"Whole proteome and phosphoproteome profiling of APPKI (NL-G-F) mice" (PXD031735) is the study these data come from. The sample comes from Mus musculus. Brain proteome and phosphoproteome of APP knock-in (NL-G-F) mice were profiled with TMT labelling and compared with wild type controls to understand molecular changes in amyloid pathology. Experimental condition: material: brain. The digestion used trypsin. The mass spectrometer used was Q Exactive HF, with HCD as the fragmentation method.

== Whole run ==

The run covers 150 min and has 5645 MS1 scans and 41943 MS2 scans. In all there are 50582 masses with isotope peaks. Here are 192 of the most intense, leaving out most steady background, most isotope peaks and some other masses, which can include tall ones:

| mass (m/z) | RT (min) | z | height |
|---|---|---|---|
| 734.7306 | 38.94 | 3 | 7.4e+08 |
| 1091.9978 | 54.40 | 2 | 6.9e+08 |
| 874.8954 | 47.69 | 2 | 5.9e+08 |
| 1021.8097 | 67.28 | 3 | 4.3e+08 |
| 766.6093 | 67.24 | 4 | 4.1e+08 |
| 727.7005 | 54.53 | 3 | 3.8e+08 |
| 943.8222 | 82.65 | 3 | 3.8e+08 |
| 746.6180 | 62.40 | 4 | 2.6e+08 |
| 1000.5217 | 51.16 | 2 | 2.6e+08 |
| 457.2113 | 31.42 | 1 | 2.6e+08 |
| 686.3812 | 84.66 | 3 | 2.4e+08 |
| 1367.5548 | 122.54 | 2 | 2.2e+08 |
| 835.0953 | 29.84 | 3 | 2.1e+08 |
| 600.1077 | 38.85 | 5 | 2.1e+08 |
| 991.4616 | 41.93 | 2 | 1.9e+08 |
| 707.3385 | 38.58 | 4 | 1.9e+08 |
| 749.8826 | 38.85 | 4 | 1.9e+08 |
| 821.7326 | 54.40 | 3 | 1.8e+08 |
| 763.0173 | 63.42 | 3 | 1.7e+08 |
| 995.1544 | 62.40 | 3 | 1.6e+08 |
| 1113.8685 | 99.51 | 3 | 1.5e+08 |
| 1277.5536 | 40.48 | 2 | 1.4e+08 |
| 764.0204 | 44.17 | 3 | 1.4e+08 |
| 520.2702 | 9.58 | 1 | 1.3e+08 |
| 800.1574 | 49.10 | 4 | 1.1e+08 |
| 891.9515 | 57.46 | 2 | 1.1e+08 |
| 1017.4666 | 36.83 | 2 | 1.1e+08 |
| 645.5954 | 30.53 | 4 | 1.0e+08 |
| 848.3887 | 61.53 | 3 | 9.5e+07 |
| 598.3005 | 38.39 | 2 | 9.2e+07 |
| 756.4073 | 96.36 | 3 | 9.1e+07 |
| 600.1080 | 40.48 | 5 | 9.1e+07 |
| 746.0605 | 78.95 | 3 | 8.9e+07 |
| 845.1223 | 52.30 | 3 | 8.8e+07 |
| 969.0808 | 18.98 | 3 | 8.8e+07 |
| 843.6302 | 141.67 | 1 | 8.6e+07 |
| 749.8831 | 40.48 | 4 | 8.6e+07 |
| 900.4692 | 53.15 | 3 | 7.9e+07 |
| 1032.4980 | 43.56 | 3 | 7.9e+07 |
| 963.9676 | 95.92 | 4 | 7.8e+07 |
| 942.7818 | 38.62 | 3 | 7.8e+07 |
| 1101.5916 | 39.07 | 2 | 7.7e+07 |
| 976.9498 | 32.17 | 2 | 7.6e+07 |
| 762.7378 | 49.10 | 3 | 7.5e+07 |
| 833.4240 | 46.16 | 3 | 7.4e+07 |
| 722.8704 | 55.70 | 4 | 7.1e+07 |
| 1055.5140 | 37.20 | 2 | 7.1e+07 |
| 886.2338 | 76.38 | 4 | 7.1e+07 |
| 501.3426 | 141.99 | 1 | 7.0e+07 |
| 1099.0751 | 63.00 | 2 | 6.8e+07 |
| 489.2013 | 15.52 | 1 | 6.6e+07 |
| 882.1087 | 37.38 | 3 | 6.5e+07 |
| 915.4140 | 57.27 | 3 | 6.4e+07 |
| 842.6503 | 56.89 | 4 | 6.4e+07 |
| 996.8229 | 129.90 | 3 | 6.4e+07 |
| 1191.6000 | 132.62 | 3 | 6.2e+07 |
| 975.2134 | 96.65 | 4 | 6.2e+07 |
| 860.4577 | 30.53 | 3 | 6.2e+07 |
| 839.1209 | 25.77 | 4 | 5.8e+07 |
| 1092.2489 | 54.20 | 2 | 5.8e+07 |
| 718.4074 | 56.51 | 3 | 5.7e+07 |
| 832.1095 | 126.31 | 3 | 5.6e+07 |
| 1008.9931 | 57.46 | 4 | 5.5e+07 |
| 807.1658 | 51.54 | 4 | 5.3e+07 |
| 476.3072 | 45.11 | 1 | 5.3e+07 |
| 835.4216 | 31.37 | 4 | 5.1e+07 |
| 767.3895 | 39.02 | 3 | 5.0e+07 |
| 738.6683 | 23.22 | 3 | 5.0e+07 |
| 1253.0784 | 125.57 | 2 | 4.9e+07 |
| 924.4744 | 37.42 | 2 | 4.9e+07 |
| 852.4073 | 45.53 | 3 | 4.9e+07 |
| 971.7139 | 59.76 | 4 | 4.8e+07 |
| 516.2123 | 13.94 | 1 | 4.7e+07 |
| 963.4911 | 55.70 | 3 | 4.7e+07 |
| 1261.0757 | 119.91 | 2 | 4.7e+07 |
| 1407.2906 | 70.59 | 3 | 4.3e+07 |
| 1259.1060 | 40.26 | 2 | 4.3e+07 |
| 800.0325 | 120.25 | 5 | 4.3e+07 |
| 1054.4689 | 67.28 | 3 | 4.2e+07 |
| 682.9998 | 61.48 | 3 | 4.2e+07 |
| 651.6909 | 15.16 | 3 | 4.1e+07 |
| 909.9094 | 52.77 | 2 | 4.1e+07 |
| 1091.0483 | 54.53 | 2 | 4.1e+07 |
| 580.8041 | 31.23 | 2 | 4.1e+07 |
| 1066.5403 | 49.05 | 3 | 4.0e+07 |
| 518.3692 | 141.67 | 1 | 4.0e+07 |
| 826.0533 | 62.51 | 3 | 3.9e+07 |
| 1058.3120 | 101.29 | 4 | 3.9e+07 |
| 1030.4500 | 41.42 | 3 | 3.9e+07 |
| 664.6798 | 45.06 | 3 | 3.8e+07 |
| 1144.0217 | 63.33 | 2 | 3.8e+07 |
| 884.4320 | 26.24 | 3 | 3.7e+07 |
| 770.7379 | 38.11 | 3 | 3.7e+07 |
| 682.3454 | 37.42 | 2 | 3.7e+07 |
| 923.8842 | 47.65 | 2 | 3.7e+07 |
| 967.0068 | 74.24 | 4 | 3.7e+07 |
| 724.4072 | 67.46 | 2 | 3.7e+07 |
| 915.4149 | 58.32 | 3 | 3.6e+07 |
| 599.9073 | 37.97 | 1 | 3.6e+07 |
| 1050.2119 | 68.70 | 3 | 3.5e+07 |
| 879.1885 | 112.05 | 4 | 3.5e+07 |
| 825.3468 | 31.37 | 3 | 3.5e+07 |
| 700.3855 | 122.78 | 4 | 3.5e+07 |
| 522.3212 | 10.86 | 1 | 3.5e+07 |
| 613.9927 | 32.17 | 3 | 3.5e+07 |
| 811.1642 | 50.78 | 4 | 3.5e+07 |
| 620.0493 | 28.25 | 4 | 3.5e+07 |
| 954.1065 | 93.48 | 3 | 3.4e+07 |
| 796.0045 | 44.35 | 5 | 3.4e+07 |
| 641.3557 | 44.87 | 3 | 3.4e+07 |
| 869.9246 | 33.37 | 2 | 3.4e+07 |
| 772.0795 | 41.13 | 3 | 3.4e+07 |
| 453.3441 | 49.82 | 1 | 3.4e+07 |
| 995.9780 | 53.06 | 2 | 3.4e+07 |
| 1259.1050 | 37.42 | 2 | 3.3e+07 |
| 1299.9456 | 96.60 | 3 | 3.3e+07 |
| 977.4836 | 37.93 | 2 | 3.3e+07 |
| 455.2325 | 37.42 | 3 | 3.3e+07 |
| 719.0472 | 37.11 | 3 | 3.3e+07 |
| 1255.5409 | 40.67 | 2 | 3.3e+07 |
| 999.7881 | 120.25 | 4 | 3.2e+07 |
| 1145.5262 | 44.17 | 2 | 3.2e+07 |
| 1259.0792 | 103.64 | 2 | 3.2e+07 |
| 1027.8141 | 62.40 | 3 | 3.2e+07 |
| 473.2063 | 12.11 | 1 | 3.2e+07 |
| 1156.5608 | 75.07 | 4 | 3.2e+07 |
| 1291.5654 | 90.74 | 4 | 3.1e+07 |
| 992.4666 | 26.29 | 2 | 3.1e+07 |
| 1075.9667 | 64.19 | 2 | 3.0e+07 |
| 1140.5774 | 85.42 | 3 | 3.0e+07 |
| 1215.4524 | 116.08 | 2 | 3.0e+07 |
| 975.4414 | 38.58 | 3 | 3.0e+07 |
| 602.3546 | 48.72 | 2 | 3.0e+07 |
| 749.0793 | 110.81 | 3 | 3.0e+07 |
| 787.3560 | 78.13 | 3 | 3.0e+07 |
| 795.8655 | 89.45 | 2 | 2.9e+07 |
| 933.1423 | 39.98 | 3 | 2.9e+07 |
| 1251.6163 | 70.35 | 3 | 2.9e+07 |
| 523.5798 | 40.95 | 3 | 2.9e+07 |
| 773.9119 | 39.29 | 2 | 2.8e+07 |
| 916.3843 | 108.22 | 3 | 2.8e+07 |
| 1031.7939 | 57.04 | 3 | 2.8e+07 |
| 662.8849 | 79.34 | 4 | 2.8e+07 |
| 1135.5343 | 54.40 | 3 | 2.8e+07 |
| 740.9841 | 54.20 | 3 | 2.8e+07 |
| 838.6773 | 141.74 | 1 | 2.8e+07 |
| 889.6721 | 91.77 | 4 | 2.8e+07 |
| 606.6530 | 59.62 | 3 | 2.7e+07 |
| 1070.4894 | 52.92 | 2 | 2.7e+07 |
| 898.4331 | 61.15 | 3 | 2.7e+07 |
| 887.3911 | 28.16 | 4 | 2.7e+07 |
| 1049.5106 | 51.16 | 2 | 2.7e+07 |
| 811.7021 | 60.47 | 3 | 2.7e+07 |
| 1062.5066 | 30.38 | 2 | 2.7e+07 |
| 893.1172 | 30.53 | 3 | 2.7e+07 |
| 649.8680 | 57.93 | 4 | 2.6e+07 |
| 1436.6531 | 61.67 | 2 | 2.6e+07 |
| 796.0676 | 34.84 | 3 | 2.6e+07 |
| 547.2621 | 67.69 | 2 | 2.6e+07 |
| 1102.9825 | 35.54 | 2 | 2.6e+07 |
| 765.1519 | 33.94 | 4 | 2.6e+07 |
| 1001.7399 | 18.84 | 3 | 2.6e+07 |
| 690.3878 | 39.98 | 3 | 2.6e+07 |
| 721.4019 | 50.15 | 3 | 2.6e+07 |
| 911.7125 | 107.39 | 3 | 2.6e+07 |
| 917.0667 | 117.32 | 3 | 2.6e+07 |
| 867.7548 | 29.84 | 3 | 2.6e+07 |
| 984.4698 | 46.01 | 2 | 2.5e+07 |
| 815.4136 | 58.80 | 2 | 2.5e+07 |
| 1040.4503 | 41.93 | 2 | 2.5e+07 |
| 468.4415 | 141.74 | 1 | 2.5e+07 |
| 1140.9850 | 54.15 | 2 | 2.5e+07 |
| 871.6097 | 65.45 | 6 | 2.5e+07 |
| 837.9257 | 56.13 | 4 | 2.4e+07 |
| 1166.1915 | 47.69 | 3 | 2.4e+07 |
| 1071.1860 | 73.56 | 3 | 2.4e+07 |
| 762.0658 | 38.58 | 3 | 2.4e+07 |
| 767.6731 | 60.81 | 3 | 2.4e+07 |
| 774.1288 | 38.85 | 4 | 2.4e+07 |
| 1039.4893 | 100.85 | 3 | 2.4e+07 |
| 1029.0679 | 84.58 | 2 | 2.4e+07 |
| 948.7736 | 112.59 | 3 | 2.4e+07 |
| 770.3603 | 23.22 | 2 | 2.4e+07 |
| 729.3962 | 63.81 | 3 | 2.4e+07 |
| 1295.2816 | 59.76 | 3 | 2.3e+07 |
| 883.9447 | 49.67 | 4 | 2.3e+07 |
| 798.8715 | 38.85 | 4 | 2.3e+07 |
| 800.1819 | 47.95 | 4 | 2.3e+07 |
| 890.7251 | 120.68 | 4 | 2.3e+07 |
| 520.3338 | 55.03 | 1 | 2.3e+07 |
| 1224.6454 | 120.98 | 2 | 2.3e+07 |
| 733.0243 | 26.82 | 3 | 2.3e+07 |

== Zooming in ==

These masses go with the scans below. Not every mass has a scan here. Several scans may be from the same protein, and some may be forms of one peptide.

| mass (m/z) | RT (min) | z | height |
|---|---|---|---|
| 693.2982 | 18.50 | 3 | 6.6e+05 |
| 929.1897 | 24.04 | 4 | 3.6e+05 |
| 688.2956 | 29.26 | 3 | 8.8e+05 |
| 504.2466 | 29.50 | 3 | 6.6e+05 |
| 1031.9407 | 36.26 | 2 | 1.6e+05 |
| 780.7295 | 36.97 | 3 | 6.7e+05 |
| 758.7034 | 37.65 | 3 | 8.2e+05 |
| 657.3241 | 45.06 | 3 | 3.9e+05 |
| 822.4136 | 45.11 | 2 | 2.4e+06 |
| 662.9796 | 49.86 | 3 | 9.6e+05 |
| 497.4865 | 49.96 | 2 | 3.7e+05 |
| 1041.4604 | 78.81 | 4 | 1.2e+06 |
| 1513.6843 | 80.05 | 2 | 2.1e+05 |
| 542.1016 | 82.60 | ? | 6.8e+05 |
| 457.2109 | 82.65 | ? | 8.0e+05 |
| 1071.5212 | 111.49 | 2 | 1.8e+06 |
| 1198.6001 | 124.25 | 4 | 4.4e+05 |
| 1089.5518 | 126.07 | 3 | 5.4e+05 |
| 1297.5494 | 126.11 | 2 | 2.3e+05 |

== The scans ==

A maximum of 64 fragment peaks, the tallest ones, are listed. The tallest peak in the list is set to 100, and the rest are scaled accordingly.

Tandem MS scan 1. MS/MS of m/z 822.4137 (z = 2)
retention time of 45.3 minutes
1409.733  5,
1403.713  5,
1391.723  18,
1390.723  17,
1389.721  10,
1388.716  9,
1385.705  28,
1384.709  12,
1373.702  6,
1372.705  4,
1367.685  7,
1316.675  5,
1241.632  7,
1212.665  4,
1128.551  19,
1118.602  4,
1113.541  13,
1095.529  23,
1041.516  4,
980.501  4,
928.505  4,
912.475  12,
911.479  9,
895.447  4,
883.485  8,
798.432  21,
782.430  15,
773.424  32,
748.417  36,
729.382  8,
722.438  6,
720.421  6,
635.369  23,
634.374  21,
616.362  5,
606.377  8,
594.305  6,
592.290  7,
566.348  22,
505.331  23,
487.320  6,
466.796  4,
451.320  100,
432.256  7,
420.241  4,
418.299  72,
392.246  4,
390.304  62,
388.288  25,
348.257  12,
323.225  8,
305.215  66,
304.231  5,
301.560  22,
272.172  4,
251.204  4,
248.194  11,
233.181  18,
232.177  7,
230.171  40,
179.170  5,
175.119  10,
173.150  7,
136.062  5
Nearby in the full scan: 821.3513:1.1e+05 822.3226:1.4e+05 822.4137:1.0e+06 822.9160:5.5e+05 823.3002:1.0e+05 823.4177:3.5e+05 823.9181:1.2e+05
Proposed sequence: (+304.21)-ISENYS(+79.97)DK(+304.21)
Confidence in the match: 99%
Assignments:
305.215,tag ion
390.304,a1
418.299,b1
451.320,y1
487.320,b2-H2O
505.331,b2
566.348,y2
606.377,a3
616.362,b3-H2O
634.374,b3
635.369,y3-H3PO4
720.421,a4
748.417,b4
773.424,prec-H3PO4^2
798.432,y4-H3PO4
883.485,a5
911.479,b5
912.475,y5-H3PO4
980.501,b6-H3PO4
1041.516,y6-H3PO4
1095.529,b7-H3PO4
1128.551,y7-H3PO4

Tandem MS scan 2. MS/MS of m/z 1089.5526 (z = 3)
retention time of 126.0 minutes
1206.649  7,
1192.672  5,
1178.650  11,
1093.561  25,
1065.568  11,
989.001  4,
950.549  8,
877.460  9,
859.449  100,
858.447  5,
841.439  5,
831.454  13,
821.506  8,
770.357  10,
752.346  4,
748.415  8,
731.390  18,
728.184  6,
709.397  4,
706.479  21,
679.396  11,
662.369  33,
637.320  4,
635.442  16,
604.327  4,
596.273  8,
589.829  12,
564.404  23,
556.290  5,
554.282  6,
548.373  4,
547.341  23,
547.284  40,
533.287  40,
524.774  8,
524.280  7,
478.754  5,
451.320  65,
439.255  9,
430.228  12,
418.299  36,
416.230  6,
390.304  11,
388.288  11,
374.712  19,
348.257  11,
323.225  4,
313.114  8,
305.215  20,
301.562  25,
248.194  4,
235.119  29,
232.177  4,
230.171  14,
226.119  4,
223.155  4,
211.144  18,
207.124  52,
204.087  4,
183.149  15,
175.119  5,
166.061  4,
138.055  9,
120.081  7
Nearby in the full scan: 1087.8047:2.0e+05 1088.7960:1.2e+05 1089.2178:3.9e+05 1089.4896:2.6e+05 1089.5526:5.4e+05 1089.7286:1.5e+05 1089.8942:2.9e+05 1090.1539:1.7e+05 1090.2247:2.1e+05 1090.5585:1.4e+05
Proposed sequence: (+304.21)-IEDS(+79.97)QPHIPLIDDTDLEEDAALK(+304.21) selected as M+1
Confidence in the match: 99%
Assignments:
183.149,IP-CO internal
207.124,PH-CO internal
211.144,IP internal
226.119,QP internal
235.119,PH internal
305.215,tag ion
390.304,a1
418.299,b1
439.255,PLID internal
451.320,y1
547.284,b7-H3PO4^2
547.341,b2
554.282,PLIDD internal
564.404,y2
596.273,b7^2
635.442,y3
662.369,b3
706.479,y4
731.390,b4-H3PO4
821.506,y5
859.449,b5-H3PO4
950.549,y6
1093.561,b7-H3PO4
1192.672,y8
1206.649,b8-H3PO4

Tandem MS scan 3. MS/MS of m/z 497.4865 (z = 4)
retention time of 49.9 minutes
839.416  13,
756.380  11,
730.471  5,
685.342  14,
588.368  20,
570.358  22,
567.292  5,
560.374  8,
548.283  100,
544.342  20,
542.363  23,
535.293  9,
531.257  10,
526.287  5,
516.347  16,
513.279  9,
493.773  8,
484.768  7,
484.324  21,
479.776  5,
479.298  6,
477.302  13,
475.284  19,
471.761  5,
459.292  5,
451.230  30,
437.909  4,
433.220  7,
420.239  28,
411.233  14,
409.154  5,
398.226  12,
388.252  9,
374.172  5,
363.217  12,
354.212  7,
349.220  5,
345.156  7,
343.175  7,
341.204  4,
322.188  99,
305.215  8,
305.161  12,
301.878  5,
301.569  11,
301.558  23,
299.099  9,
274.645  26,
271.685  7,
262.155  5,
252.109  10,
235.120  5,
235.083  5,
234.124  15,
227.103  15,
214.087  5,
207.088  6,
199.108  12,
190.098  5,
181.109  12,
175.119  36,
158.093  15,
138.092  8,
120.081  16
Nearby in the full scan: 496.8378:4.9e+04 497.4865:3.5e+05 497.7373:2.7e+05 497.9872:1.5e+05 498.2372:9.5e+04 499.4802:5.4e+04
Proposed sequence: (+304.21)-T(+79.97)SIHNFM(+15.99)AHPEFR
Confidence in the match: 80%
Lower-ranked matches: (+304.21)-TS(+79.97)IHNFM(+15.99)AHPEFR 20%
The fragments leave the site open.
Assignments for the first candidate:
120.081,immonium F
158.093,y1-NH3
175.119,y1
199.108,PE-CO internal
227.103,PE internal
235.120,HP internal
252.109,HN internal
274.645,y4^2
305.161,y2-NH3
305.215,tag ion
322.188,y2
343.175,y5^2
363.217,b4-H3PO4^2
374.172,PEF internal
409.154,NFM(+15.99) internal
420.239,b5-H3PO4^2
433.220,y3-H2O
451.230,y3
475.284,b2-H3PO4
493.773,b6-H3PO4^2
531.257,y4-NH3
548.283,y4
567.292,b7-H3PO4^2
588.368,b3-H3PO4
685.342,y5
756.380,y6
839.416,y7-CH4SO

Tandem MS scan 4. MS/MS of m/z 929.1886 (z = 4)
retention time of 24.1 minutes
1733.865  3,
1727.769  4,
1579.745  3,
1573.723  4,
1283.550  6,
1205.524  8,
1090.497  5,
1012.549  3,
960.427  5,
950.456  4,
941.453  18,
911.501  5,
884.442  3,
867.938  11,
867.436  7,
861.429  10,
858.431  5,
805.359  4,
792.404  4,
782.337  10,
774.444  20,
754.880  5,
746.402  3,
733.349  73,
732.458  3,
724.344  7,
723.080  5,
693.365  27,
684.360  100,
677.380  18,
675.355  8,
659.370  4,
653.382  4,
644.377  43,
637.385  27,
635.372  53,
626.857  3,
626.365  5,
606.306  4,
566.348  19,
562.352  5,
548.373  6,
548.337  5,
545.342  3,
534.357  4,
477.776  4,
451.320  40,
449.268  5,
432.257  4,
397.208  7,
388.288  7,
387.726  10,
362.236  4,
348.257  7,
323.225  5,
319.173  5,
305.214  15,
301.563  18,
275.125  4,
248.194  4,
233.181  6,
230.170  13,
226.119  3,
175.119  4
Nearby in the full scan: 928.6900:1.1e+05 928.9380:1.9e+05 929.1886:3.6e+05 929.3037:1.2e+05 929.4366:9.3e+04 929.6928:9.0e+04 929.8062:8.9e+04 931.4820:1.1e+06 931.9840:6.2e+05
Proposed sequence: (+304.21)-GSLDS(+79.97)DNDDEK(+304.21)DPQHSSNATHHADK(+304.21) selected as M+1
Confidence in the match: 99%
Assignments:
305.214,tag ion
362.236,b1
387.726,y4^2
449.268,b2
451.320,y1
534.357,a3
548.337,y2-H2O
562.352,b3
566.348,y2
637.385,y3
659.370,b4-H2O
677.380,b4
746.402,b5-H3PO4
754.880,y11^2
774.444,y4
792.404,DDEK(+304.21) internal
858.431,y13-H2O^2
861.429,b6-H3PO4
867.436,y13^2
867.938,y13^2 isotope
911.501,y5
941.453,b12-H3PO4^2
1012.549,y6
1090.497,b8-H3PO4
1205.524,b9-H3PO4
1733.865,y13

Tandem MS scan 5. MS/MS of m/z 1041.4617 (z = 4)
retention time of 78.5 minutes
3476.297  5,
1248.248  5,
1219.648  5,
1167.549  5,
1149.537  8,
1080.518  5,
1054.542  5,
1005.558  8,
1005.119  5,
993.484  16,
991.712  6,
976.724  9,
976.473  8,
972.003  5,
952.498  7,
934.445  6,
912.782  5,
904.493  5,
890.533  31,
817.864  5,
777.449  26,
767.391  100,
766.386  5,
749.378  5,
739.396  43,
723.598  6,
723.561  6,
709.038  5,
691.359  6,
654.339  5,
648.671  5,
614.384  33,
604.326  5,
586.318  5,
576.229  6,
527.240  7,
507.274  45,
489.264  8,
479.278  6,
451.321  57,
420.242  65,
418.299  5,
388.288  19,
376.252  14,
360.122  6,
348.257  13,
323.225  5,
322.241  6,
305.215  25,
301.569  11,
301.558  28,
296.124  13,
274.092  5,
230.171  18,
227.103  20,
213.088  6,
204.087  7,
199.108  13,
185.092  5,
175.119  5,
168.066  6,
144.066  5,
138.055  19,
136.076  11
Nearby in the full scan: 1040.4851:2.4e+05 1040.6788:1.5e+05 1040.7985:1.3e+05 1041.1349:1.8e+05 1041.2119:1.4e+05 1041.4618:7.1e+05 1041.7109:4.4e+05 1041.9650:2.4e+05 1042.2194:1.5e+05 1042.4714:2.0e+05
Proposed sequence: (+304.21)-DSPYPESSPDM(+15.99)AEDLS(+79.97)PS(+79.97)RRSENEDIYYK(+304.21) selected as M+1
Confidence in the match: 40%
Lower-ranked matches: (+304.21)-DSPYPESSPDM(+15.99)AEDLS(+79.97)PSRRS(+79.97)ENEDIYYK(+304.21) selected as M+1 40%; none of these 20%
The fragments leave the site open.
Assignments for the first candidate:
136.076,immonium Y
185.092,SP internal
199.108,PE-CO internal
213.088,PD internal
227.103,PE internal
305.215,tag ion
360.122,PDM(+15.99) internal
420.242,b1
451.321,y1
479.278,a2
489.264,b2-H2O
507.274,b2
586.318,b3-H2O
604.326,b3
614.384,y2
739.396,a4
749.378,b4-H2O
767.391,b4
777.449,y3
890.533,y4
972.003,y13-H3PO4^2
993.484,b6
1005.558,y5
1080.518,b7
1149.537,b8-H2O
1167.549,b8

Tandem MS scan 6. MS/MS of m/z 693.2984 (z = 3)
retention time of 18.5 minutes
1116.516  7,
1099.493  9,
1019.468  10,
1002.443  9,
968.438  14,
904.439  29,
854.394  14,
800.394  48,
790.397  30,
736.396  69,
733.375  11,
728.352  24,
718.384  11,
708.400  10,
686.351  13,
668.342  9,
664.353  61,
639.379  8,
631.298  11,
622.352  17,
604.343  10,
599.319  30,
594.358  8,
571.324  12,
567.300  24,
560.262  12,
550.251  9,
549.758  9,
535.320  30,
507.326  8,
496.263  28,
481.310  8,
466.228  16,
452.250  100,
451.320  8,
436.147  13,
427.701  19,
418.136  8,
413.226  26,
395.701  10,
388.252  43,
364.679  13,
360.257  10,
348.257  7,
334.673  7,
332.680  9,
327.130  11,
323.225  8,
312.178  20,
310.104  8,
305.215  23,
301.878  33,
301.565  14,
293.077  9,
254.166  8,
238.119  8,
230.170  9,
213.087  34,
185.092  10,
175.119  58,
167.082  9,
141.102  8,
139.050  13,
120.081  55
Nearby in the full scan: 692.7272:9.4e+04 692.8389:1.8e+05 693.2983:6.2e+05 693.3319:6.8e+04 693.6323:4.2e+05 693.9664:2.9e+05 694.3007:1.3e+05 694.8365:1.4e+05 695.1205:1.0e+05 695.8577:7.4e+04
Proposed sequence: (+304.21)-M(+15.99)FSNPDNGS(+79.97)PAM(+15.99)THR
Confidence in the match: 99%
Assignments:
120.081,immonium F
175.119,y1
305.215,tag ion
312.178,y2
327.130,NPD internal
332.680,y6-CH4SO^2
364.679,y6^2
413.226,y3
427.701,y8-H3PO4^2
452.250,b1
496.263,y4-CH4SO
535.320,b2-CH4SO
560.262,y4
567.300,y5-CH4SO
571.324,a2
599.319,b2
622.352,b3-CH4SO
631.298,y5
664.353,y6-CH4SO
668.342,b3-H2O
686.351,b3
728.352,y6
736.396,b4-CH4SO
800.394,b4
854.394,y8-H3PO4
968.438,y9-H3PO4

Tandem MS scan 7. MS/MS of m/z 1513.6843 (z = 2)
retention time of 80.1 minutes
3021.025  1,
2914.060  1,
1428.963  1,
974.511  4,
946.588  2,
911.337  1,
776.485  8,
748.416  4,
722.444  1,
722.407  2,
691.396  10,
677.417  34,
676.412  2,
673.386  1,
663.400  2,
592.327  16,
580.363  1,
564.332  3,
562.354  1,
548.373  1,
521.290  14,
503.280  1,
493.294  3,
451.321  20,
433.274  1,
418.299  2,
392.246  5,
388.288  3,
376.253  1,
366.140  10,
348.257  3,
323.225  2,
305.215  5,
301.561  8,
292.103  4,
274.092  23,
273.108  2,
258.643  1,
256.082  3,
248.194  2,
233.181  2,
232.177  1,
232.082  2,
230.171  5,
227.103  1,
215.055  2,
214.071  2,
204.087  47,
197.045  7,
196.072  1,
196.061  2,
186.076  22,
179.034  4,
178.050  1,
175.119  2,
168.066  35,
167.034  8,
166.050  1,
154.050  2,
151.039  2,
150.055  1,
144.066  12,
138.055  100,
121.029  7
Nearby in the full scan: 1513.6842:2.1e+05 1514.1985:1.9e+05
Proposed sequence: (+304.21)-SEAVGPEPGS(+79.97)SGEETS(+79.97)DAVVPEK(+304.21)
Confidence in the match: 20%
Lower-ranked matches: (+304.21)-SEAVGPEPGSS(+79.97)GEETS(+79.97)DAVVPEK(+304.21) 20%; (+304.21)-SEAVGPEPGS(+79.97)SGEET(+79.97)SDAVVPEK(+304.21) 15%; (+304.21)-SEAVGPEPGSSGEET(+79.97)S(+79.97)DAVVPEK(+304.21) 15%; none of these 30%
The fragments leave the site open.
Assignments for the first candidate:
305.215,tag ion
392.246,b1
451.321,y1
493.294,a2
503.280,b2-H2O
521.290,b2
562.354,y2-H2O
564.332,a3
580.363,y2
592.327,b3
663.400,a4
673.386,b4-H2O
677.417,y3
691.396,b4
748.416,b5
776.485,y4
946.588,y6
974.511,b7

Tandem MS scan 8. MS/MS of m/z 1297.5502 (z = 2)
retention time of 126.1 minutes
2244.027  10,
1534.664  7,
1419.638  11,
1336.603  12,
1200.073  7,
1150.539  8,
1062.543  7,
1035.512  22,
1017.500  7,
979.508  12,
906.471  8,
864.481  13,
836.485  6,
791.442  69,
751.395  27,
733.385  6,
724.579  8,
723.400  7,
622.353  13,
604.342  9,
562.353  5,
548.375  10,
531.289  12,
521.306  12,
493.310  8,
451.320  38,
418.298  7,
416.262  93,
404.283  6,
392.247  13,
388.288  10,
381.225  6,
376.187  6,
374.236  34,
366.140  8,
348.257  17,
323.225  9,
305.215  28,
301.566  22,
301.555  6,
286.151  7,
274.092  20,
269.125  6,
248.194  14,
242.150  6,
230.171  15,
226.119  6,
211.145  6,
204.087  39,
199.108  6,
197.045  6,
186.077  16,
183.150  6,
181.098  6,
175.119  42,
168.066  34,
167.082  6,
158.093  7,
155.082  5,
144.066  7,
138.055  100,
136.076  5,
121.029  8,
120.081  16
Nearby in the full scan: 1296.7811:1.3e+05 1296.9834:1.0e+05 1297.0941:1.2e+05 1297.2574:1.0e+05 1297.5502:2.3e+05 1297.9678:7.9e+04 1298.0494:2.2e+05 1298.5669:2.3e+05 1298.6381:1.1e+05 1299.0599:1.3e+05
Proposed sequence: (+304.21)-SFT(+79.97)EIDT(+79.97)GEDEDFLDLQR
Confidence in the match: 80%
Lower-ranked matches: (+304.21)-S(+79.97)FTEIDT(+79.97)GEDEDFLDLQR 15%
The fragments leave the site open.
Assignments for the first candidate:
120.081,immonium F
158.093,y1-NH3
175.119,y1
242.150,LQ internal
286.151,y2-NH3
305.215,tag ion
376.187,DFL internal
392.247,b1
416.262,y3
521.306,b2-H2O
531.289,y4
622.353,b3-H3PO4
751.395,b4-H3PO4
791.442,y6
864.481,b5-H3PO4
906.471,y7
979.508,b6-H3PO4
1017.500,y8-H2O
1035.512,y8
1150.539,y9
1336.603,y11
1419.638,y12-H3PO4
1534.664,y13-H3PO4

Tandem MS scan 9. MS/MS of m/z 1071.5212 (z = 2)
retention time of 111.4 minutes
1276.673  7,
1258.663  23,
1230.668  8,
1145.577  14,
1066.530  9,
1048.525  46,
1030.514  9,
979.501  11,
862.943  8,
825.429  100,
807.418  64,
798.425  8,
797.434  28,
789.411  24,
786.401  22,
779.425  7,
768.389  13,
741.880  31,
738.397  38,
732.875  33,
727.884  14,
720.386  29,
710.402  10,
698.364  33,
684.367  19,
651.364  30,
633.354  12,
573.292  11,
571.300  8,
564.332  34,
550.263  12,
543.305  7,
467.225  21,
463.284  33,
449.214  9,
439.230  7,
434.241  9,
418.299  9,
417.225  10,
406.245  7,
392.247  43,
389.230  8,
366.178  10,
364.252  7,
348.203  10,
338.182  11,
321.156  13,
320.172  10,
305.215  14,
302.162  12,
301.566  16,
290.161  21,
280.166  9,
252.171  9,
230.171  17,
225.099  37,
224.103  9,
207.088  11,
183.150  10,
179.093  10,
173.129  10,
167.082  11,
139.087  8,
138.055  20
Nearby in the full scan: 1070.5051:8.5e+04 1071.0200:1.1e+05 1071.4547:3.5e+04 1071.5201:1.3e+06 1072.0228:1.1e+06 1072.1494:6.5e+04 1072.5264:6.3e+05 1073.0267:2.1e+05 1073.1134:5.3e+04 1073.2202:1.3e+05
Proposed sequence: (+304.21)-SATSSSPGS(+79.97)PIHSLETSL
Confidence in the match: 95%
Assignments:
207.088,HS-H2O internal
225.099,HS internal
305.215,tag ion
320.172,IHS-H2O internal
338.182,IHS internal
348.203,PIH internal
364.252,a1
392.247,b1
463.284,b2
467.225,HSLE internal
564.332,b3
633.354,b4-H2O
651.364,b4
698.364,b12-H3PO4^2
710.402,a5
720.386,b5-H2O
738.397,b5
741.880,b13-H3PO4^2
768.389,y7-H2O
786.401,y7
797.434,a6
798.425,b14-H3PO4^2
807.418,b6-H2O
825.429,b6
862.943,b15-H3PO4^2
979.501,b8
1048.525,b9-H3PO4
1145.577,b10-H3PO4
1258.663,b11-H3PO4

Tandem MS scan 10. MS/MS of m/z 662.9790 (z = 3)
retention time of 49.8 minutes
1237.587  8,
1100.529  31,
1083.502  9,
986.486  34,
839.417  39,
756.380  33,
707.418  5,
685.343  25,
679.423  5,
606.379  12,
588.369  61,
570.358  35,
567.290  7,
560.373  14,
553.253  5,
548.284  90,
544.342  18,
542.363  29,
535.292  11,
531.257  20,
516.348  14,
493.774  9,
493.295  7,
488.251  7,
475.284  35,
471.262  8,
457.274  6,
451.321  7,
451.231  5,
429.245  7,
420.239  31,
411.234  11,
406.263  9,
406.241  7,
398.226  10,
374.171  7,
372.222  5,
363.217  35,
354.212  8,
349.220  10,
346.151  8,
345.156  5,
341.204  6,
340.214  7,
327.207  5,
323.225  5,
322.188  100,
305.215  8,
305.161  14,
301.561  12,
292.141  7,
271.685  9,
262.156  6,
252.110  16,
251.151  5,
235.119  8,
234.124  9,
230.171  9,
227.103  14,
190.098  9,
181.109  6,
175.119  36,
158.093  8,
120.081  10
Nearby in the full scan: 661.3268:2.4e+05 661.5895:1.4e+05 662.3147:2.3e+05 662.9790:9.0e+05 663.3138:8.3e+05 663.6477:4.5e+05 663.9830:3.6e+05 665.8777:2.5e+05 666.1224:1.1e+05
Proposed sequence: (+304.21)-TS(+79.97)IHNFM(+15.99)AHPEFR
Confidence in the match: 95%
Assignments:
120.081,immonium F
158.093,y1-NH3
175.119,y1
227.103,PE internal
235.119,HP internal
251.151,IH internal
252.110,HN internal
305.161,y2-NH3
305.215,tag ion
322.188,y2
363.217,b4-H3PO4^2
374.171,PEF internal
406.263,b1
420.239,b5-H3PO4^2
451.231,y3
475.284,b2-H3PO4
493.774,b6-H3PO4^2
531.257,y4-NH3
548.284,y4
567.290,b7-H3PO4^2
588.369,b3-H3PO4
685.343,y5
756.380,y6
839.417,y7-CH4SO
986.486,y8-CH4SO
1100.529,y9-CH4SO
1237.587,y10-CH4SO

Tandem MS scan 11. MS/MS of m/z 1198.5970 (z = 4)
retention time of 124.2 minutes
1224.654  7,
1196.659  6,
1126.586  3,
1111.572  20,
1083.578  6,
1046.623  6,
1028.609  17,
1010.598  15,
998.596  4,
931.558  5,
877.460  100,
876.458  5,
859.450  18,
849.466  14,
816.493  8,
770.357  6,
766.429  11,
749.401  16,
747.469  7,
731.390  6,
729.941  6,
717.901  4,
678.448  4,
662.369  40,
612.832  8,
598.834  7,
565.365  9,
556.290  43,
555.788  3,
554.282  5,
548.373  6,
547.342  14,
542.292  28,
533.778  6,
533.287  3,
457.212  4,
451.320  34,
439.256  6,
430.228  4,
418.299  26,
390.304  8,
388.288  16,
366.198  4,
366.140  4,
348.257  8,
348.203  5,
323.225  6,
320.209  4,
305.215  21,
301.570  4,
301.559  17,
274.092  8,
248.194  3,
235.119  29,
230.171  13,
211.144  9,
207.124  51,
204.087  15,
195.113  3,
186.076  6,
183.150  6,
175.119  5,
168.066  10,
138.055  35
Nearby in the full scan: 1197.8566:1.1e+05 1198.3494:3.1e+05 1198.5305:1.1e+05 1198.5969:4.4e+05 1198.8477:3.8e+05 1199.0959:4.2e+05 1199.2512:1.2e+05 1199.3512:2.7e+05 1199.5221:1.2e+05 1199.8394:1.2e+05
Proposed sequence: (+304.21)-IEDSQPHIPLIDDTDLEEDAALK(+304.21)QNSS(+79.97)PPSS(+79.97)LNK(+304.21) selected as M+2
Confidence in the match: 50%
Lower-ranked matches: (+304.21)-IEDSQPHIPLIDDT(+79.97)DLEEDAALK(+304.21)QNSSPPSS(+79.97)LNK(+304.21) selected as M+2 15%; (+304.21)-IEDSQPHIPLIDDTDLEEDAALK(+304.21)QNS(+79.97)SPPSS(+79.97)LNK(+304.21) selected as M+2 10%; (+304.21)-IEDSQPHIPLIDDTDLEEDAALK(+304.21)QNSS(+79.97)PPS(+79.97)SLNK(+304.21) selected as M+2 10%; none of these 15%
The fragments leave the site open.
Assignments for the first candidate:
183.150,IP-CO internal
195.113,PP internal
207.124,PH-CO internal
211.144,IP internal
235.119,PH internal
305.215,tag ion
348.203,PHI internal
390.304,a1
418.299,b1
439.256,PLID internal
451.320,y1
547.342,b2
554.282,PLIDD internal
556.290,b7^2
565.365,y2
612.832,b8^2
662.369,b3
678.448,y3
717.901,b10^2
731.390,b4-H2O
747.469,y4-H3PO4
749.401,b4
849.466,a5
859.450,b5-H2O
877.460,b5
931.558,y6-H3PO4
1028.609,y7-H3PO4
1083.578,a7
1111.572,b7
1126.586,y7
1196.659,a8
1224.654,b8

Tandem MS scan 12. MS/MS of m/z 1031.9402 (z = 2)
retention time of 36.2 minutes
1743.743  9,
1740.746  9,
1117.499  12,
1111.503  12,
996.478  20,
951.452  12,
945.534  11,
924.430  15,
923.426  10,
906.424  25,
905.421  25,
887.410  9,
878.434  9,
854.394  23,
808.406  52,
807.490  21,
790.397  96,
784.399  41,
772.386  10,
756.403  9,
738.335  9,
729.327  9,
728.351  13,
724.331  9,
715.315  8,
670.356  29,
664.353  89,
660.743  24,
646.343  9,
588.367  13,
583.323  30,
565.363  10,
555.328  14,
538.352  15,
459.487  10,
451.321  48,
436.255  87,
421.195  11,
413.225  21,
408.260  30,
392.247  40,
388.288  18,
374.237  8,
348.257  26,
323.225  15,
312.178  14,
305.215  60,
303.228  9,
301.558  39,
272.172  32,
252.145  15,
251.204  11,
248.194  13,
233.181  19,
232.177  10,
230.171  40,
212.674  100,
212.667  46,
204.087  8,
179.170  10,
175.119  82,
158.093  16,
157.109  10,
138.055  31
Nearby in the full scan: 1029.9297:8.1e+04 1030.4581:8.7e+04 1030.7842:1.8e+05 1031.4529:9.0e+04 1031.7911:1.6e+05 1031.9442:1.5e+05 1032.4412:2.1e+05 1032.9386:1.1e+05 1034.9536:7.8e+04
Relative to scan 6, this peptide measures about 15.01 Da lighter. Shared peaks include scan 6's y1, y2, y3 and y6.
Proposed sequence: (+304.21)-MFSNPDN(+0.98)GS(+79.97)PAM(+15.99)THR
Confidence in the match: 90%
Assignments:
157.109,y1-H2O
158.093,y1-NH3
175.119,y1
305.215,tag ion
312.178,y2
408.260,a1
413.225,y3
436.255,b1
555.328,a2
583.323,b2
664.353,y6-CH4SO
670.356,b3
728.351,y6
756.403,a4
784.399,b4
854.394,y8-H3PO4
996.478,b6
1111.503,b7

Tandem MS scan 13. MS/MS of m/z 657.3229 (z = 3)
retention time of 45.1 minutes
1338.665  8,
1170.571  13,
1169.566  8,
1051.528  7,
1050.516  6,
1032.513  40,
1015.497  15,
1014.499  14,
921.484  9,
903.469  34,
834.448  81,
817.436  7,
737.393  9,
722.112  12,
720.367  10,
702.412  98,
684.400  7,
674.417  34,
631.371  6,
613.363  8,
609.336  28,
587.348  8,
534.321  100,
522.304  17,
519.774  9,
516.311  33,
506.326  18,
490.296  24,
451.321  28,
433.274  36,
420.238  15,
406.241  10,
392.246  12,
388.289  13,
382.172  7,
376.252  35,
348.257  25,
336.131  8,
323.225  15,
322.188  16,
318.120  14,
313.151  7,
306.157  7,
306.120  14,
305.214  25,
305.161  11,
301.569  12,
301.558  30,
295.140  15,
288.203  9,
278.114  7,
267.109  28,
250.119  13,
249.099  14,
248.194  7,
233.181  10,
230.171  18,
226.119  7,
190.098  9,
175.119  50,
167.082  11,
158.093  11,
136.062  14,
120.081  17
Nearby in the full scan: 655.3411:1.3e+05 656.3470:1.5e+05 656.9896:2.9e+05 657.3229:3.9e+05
Proposed sequence: (+304.21)-AGTPAHES(+79.97)PQSSIFR selected as M+1
Confidence in the match: 99%
Assignments:
120.081,immonium F
158.093,y1-NH3
175.119,y1
226.119,PQ internal
249.099,HE-H2O internal
267.109,HE internal
295.140,PQS-H2O internal
305.161,y2-NH3
305.214,tag ion
306.157,PAH internal
313.151,PQS internal
322.188,y2
348.257,a1
376.252,b1
420.238,b6^2
433.274,b2
506.326,a3
516.311,b3-H2O
522.304,y4
534.321,b3
609.336,y5
613.363,b4-H2O
631.371,b4
674.417,a5
684.400,b5-H2O
702.412,b5
720.367,y6-NH3
737.393,y6
834.448,y7
903.469,y8-H3PO4
1032.513,y9-H3PO4
1169.566,y10-H3PO4
1170.571,y10-H3PO4 isotope

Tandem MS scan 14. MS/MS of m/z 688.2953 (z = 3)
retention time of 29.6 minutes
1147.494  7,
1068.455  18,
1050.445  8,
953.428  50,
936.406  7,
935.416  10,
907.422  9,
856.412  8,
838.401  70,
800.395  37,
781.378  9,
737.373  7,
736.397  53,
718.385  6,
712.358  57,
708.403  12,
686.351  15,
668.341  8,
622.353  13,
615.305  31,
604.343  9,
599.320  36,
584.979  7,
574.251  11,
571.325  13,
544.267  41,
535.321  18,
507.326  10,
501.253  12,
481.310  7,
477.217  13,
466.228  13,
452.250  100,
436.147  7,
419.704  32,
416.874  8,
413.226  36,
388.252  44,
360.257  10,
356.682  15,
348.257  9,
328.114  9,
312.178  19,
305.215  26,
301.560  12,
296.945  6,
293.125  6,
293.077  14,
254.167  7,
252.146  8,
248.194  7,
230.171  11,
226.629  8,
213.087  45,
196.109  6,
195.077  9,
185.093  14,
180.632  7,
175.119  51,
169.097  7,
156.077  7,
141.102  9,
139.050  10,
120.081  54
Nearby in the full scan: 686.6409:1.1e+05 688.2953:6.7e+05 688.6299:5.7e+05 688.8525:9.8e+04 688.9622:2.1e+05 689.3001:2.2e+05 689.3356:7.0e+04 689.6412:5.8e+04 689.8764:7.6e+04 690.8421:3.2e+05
Proposed sequence: (+304.21)-M(+15.99)FSNPDNGS(+79.97)PAMTHR selected as M+1
Confidence in the match: 90%
Assignments:
120.081,immonium F
141.102,PA-CO internal
169.097,PA internal
175.119,y1
185.093,PD-CO internal
213.087,PD internal
305.215,tag ion
312.178,y2
356.682,y6^2
413.226,y3
419.704,y8-H3PO4^2
452.250,b1
535.321,b2-CH4SO
544.267,y4
571.325,a2
599.320,b2
615.305,y5
622.353,b3-CH4SO
668.341,b3-H2O
686.351,b3
712.358,y6
736.397,b4-CH4SO
781.378,y7-H3PO4
800.395,b4
838.401,y8-H3PO4

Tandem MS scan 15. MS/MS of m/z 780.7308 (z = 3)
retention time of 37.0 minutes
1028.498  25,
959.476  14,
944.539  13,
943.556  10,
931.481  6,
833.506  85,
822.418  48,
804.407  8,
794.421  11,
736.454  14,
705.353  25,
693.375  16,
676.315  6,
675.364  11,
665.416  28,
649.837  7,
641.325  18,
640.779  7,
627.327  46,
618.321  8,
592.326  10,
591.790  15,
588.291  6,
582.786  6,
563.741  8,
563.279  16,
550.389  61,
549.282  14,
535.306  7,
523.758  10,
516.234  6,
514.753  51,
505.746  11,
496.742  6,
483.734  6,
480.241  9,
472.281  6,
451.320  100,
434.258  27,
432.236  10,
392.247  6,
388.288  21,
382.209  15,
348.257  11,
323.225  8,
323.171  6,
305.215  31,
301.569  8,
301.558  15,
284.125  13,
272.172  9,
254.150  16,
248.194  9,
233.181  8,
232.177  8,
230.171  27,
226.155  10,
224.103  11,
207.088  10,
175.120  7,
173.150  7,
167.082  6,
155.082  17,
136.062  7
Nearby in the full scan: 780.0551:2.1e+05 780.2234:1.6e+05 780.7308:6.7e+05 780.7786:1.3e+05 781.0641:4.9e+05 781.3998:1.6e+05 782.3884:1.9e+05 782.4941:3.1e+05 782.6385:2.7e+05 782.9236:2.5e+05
Proposed sequence: (+304.21)-ETGTEHS(+79.97)PGVQPADVK(+304.21)
Confidence in the match: 99%
Assignments:
155.082,PG internal
254.150,PGV internal
284.125,PAD internal
305.215,tag ion
382.209,PGVQ internal
434.258,b1
451.320,y1
472.281,y6-H2O^2
480.241,b6^2
514.753,b7-H3PO4^2
535.306,b2
550.389,y2
563.279,b8-H3PO4^2
563.741,b7^2
591.790,b9-H3PO4^2
592.326,b3
640.779,b9^2
641.325,b10-H3PO4^2
665.416,y3
675.364,b4-H2O
693.375,b4
705.353,b11-H3PO4^2
736.454,y4
794.421,a5
804.407,b5-H2O
822.418,b5
833.506,y5
931.481,a6
943.556,y6-H2O
944.539,y6-NH3
959.476,b6
1028.498,b7-H3PO4

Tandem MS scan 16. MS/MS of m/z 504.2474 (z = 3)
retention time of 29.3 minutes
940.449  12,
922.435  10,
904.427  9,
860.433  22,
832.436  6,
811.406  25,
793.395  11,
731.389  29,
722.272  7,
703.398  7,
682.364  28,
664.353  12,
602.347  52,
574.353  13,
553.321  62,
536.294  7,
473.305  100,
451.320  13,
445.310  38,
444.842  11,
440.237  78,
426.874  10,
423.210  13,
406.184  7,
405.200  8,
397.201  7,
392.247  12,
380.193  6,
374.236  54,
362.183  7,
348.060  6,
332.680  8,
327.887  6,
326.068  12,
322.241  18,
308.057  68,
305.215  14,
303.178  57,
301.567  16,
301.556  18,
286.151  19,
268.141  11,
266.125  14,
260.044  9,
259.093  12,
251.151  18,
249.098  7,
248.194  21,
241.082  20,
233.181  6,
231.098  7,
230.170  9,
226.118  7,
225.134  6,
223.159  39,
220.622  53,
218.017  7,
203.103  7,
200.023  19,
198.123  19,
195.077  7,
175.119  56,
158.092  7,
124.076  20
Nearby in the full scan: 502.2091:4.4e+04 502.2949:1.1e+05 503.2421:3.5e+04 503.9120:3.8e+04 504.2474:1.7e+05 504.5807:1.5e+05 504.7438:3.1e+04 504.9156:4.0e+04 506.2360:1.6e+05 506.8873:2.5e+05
Proposed sequence: (+304.21)-S(+79.97)VEEELHQR
Confidence in the match: 99%
Assignments:
158.092,y1-NH3
175.119,y1
220.622,y3^2
231.098,EE-CO internal
241.082,EE-H2O internal
251.151,LH internal
259.093,EE internal
266.125,HQ internal
286.151,y2-NH3
303.178,y2
305.215,tag ion
332.680,y5-H2O^2
362.183,ELH-H2O internal
380.193,ELH internal
397.201,y6-H2O^2
423.210,y3-NH3
440.237,y3
473.305,b2-H3PO4
536.294,y4-NH3
553.321,y4
602.347,b3-H3PO4
664.353,y5-H2O
682.364,y5
731.389,b4-H3PO4
793.395,y6-H2O
811.406,y6
860.433,b5-H3PO4
922.435,y7-H2O
940.449,y7

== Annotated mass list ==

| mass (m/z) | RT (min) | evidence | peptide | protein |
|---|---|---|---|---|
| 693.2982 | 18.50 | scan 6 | (+304.21)-M(+15.99)FSNPDNGS(+79.97)PAM(+15.99)THR | Slc4a4 |
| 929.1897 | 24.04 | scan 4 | (+304.21)-GSLDS(+79.97)DNDDEK(+304.21)DPQHSSNATHHADK(+304.21) selected as M+1 | Slc4a4 |
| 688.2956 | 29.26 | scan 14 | (+304.21)-M(+15.99)FSNPDNGS(+79.97)PAMTHR selected as M+1 | Slc4a4 |
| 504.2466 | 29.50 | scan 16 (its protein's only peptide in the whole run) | (+304.21)-S(+79.97)VEEELHQR | Map4k3 (rests on one peptide) |
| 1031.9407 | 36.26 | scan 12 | (+304.21)-MFSNPDN(+0.98)GS(+79.97)PAM(+15.99)THR | Slc4a4 |
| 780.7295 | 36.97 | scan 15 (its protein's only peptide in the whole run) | (+304.21)-ETGTEHS(+79.97)PGVQPADVK(+304.21) | Aamdc (rests on one peptide) |
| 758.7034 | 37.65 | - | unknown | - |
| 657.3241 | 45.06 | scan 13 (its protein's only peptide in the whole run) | (+304.21)-AGTPAHES(+79.97)PQSSIFR selected as M+1 | Fam13c (rests on one peptide) |
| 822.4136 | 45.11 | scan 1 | (+304.21)-ISENYS(+79.97)DK(+304.21) | Slc4a4 |
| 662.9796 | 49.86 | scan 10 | (+304.21)-TS(+79.97)IHNFM(+15.99)AHPEFR | Atp2b2 |
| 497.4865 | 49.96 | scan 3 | (+304.21)-T(+79.97)SIHNFM(+15.99)AHPEFR (site uncertain) | Atp2b2 |
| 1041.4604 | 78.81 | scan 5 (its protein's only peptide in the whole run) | (+304.21)-DSPYPESSPDM(+15.99)AEDLS(+79.97)PS(+79.97)RRSENEDIYYK(+304.21) selected as M+1 (site uncertain) | Adgrl2 (rests on one peptide) |
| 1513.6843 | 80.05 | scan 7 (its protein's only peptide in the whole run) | (+304.21)-SEAVGPEPGS(+79.97)SGEETS(+79.97)DAVVPEK(+304.21) (only a guess) | Fam13c, if the peptide is right (rests on one peptide) |
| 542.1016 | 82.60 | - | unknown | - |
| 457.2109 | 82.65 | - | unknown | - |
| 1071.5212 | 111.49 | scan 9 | (+304.21)-SATSSSPGS(+79.97)PIHSLETSL | Atp2b2 (or a close relative) |
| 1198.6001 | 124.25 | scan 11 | (+304.21)-IEDSQPHIPLIDDTDLEEDAALK(+304.21)QNSS(+79.97)PPSS(+79.97)LNK(+304.21) selected as M+2 (site uncertain) | Atp2b2 |
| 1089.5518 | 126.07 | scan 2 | (+304.21)-IEDS(+79.97)QPHIPLIDDTDLEEDAALK(+304.21) selected as M+1 | Atp2b2 |
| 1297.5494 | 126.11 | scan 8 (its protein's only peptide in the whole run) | (+304.21)-SFT(+79.97)EIDT(+79.97)GEDEDFLDLQR (site uncertain) | Kcnb2 (rests on one peptide) |

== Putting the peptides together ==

- Scans 1, 4, 6, 12 and 14: 3 peptides of Anion exchange protein (Slc4a4, E9Q8N8). These scans cover residues 60-67, 237-251 and 1025-1049 of its 1094 residues.
- Scans 2, 3, 9, 10 and 11: 4 peptides of Plasma membrane calcium-transporting ATPase 2 (Atp2b2, Q9R0K7). These scans cover residues 1117-1163 and 1181-1198 of its 1198 residues. 1 of the peptides could also come from a close relative.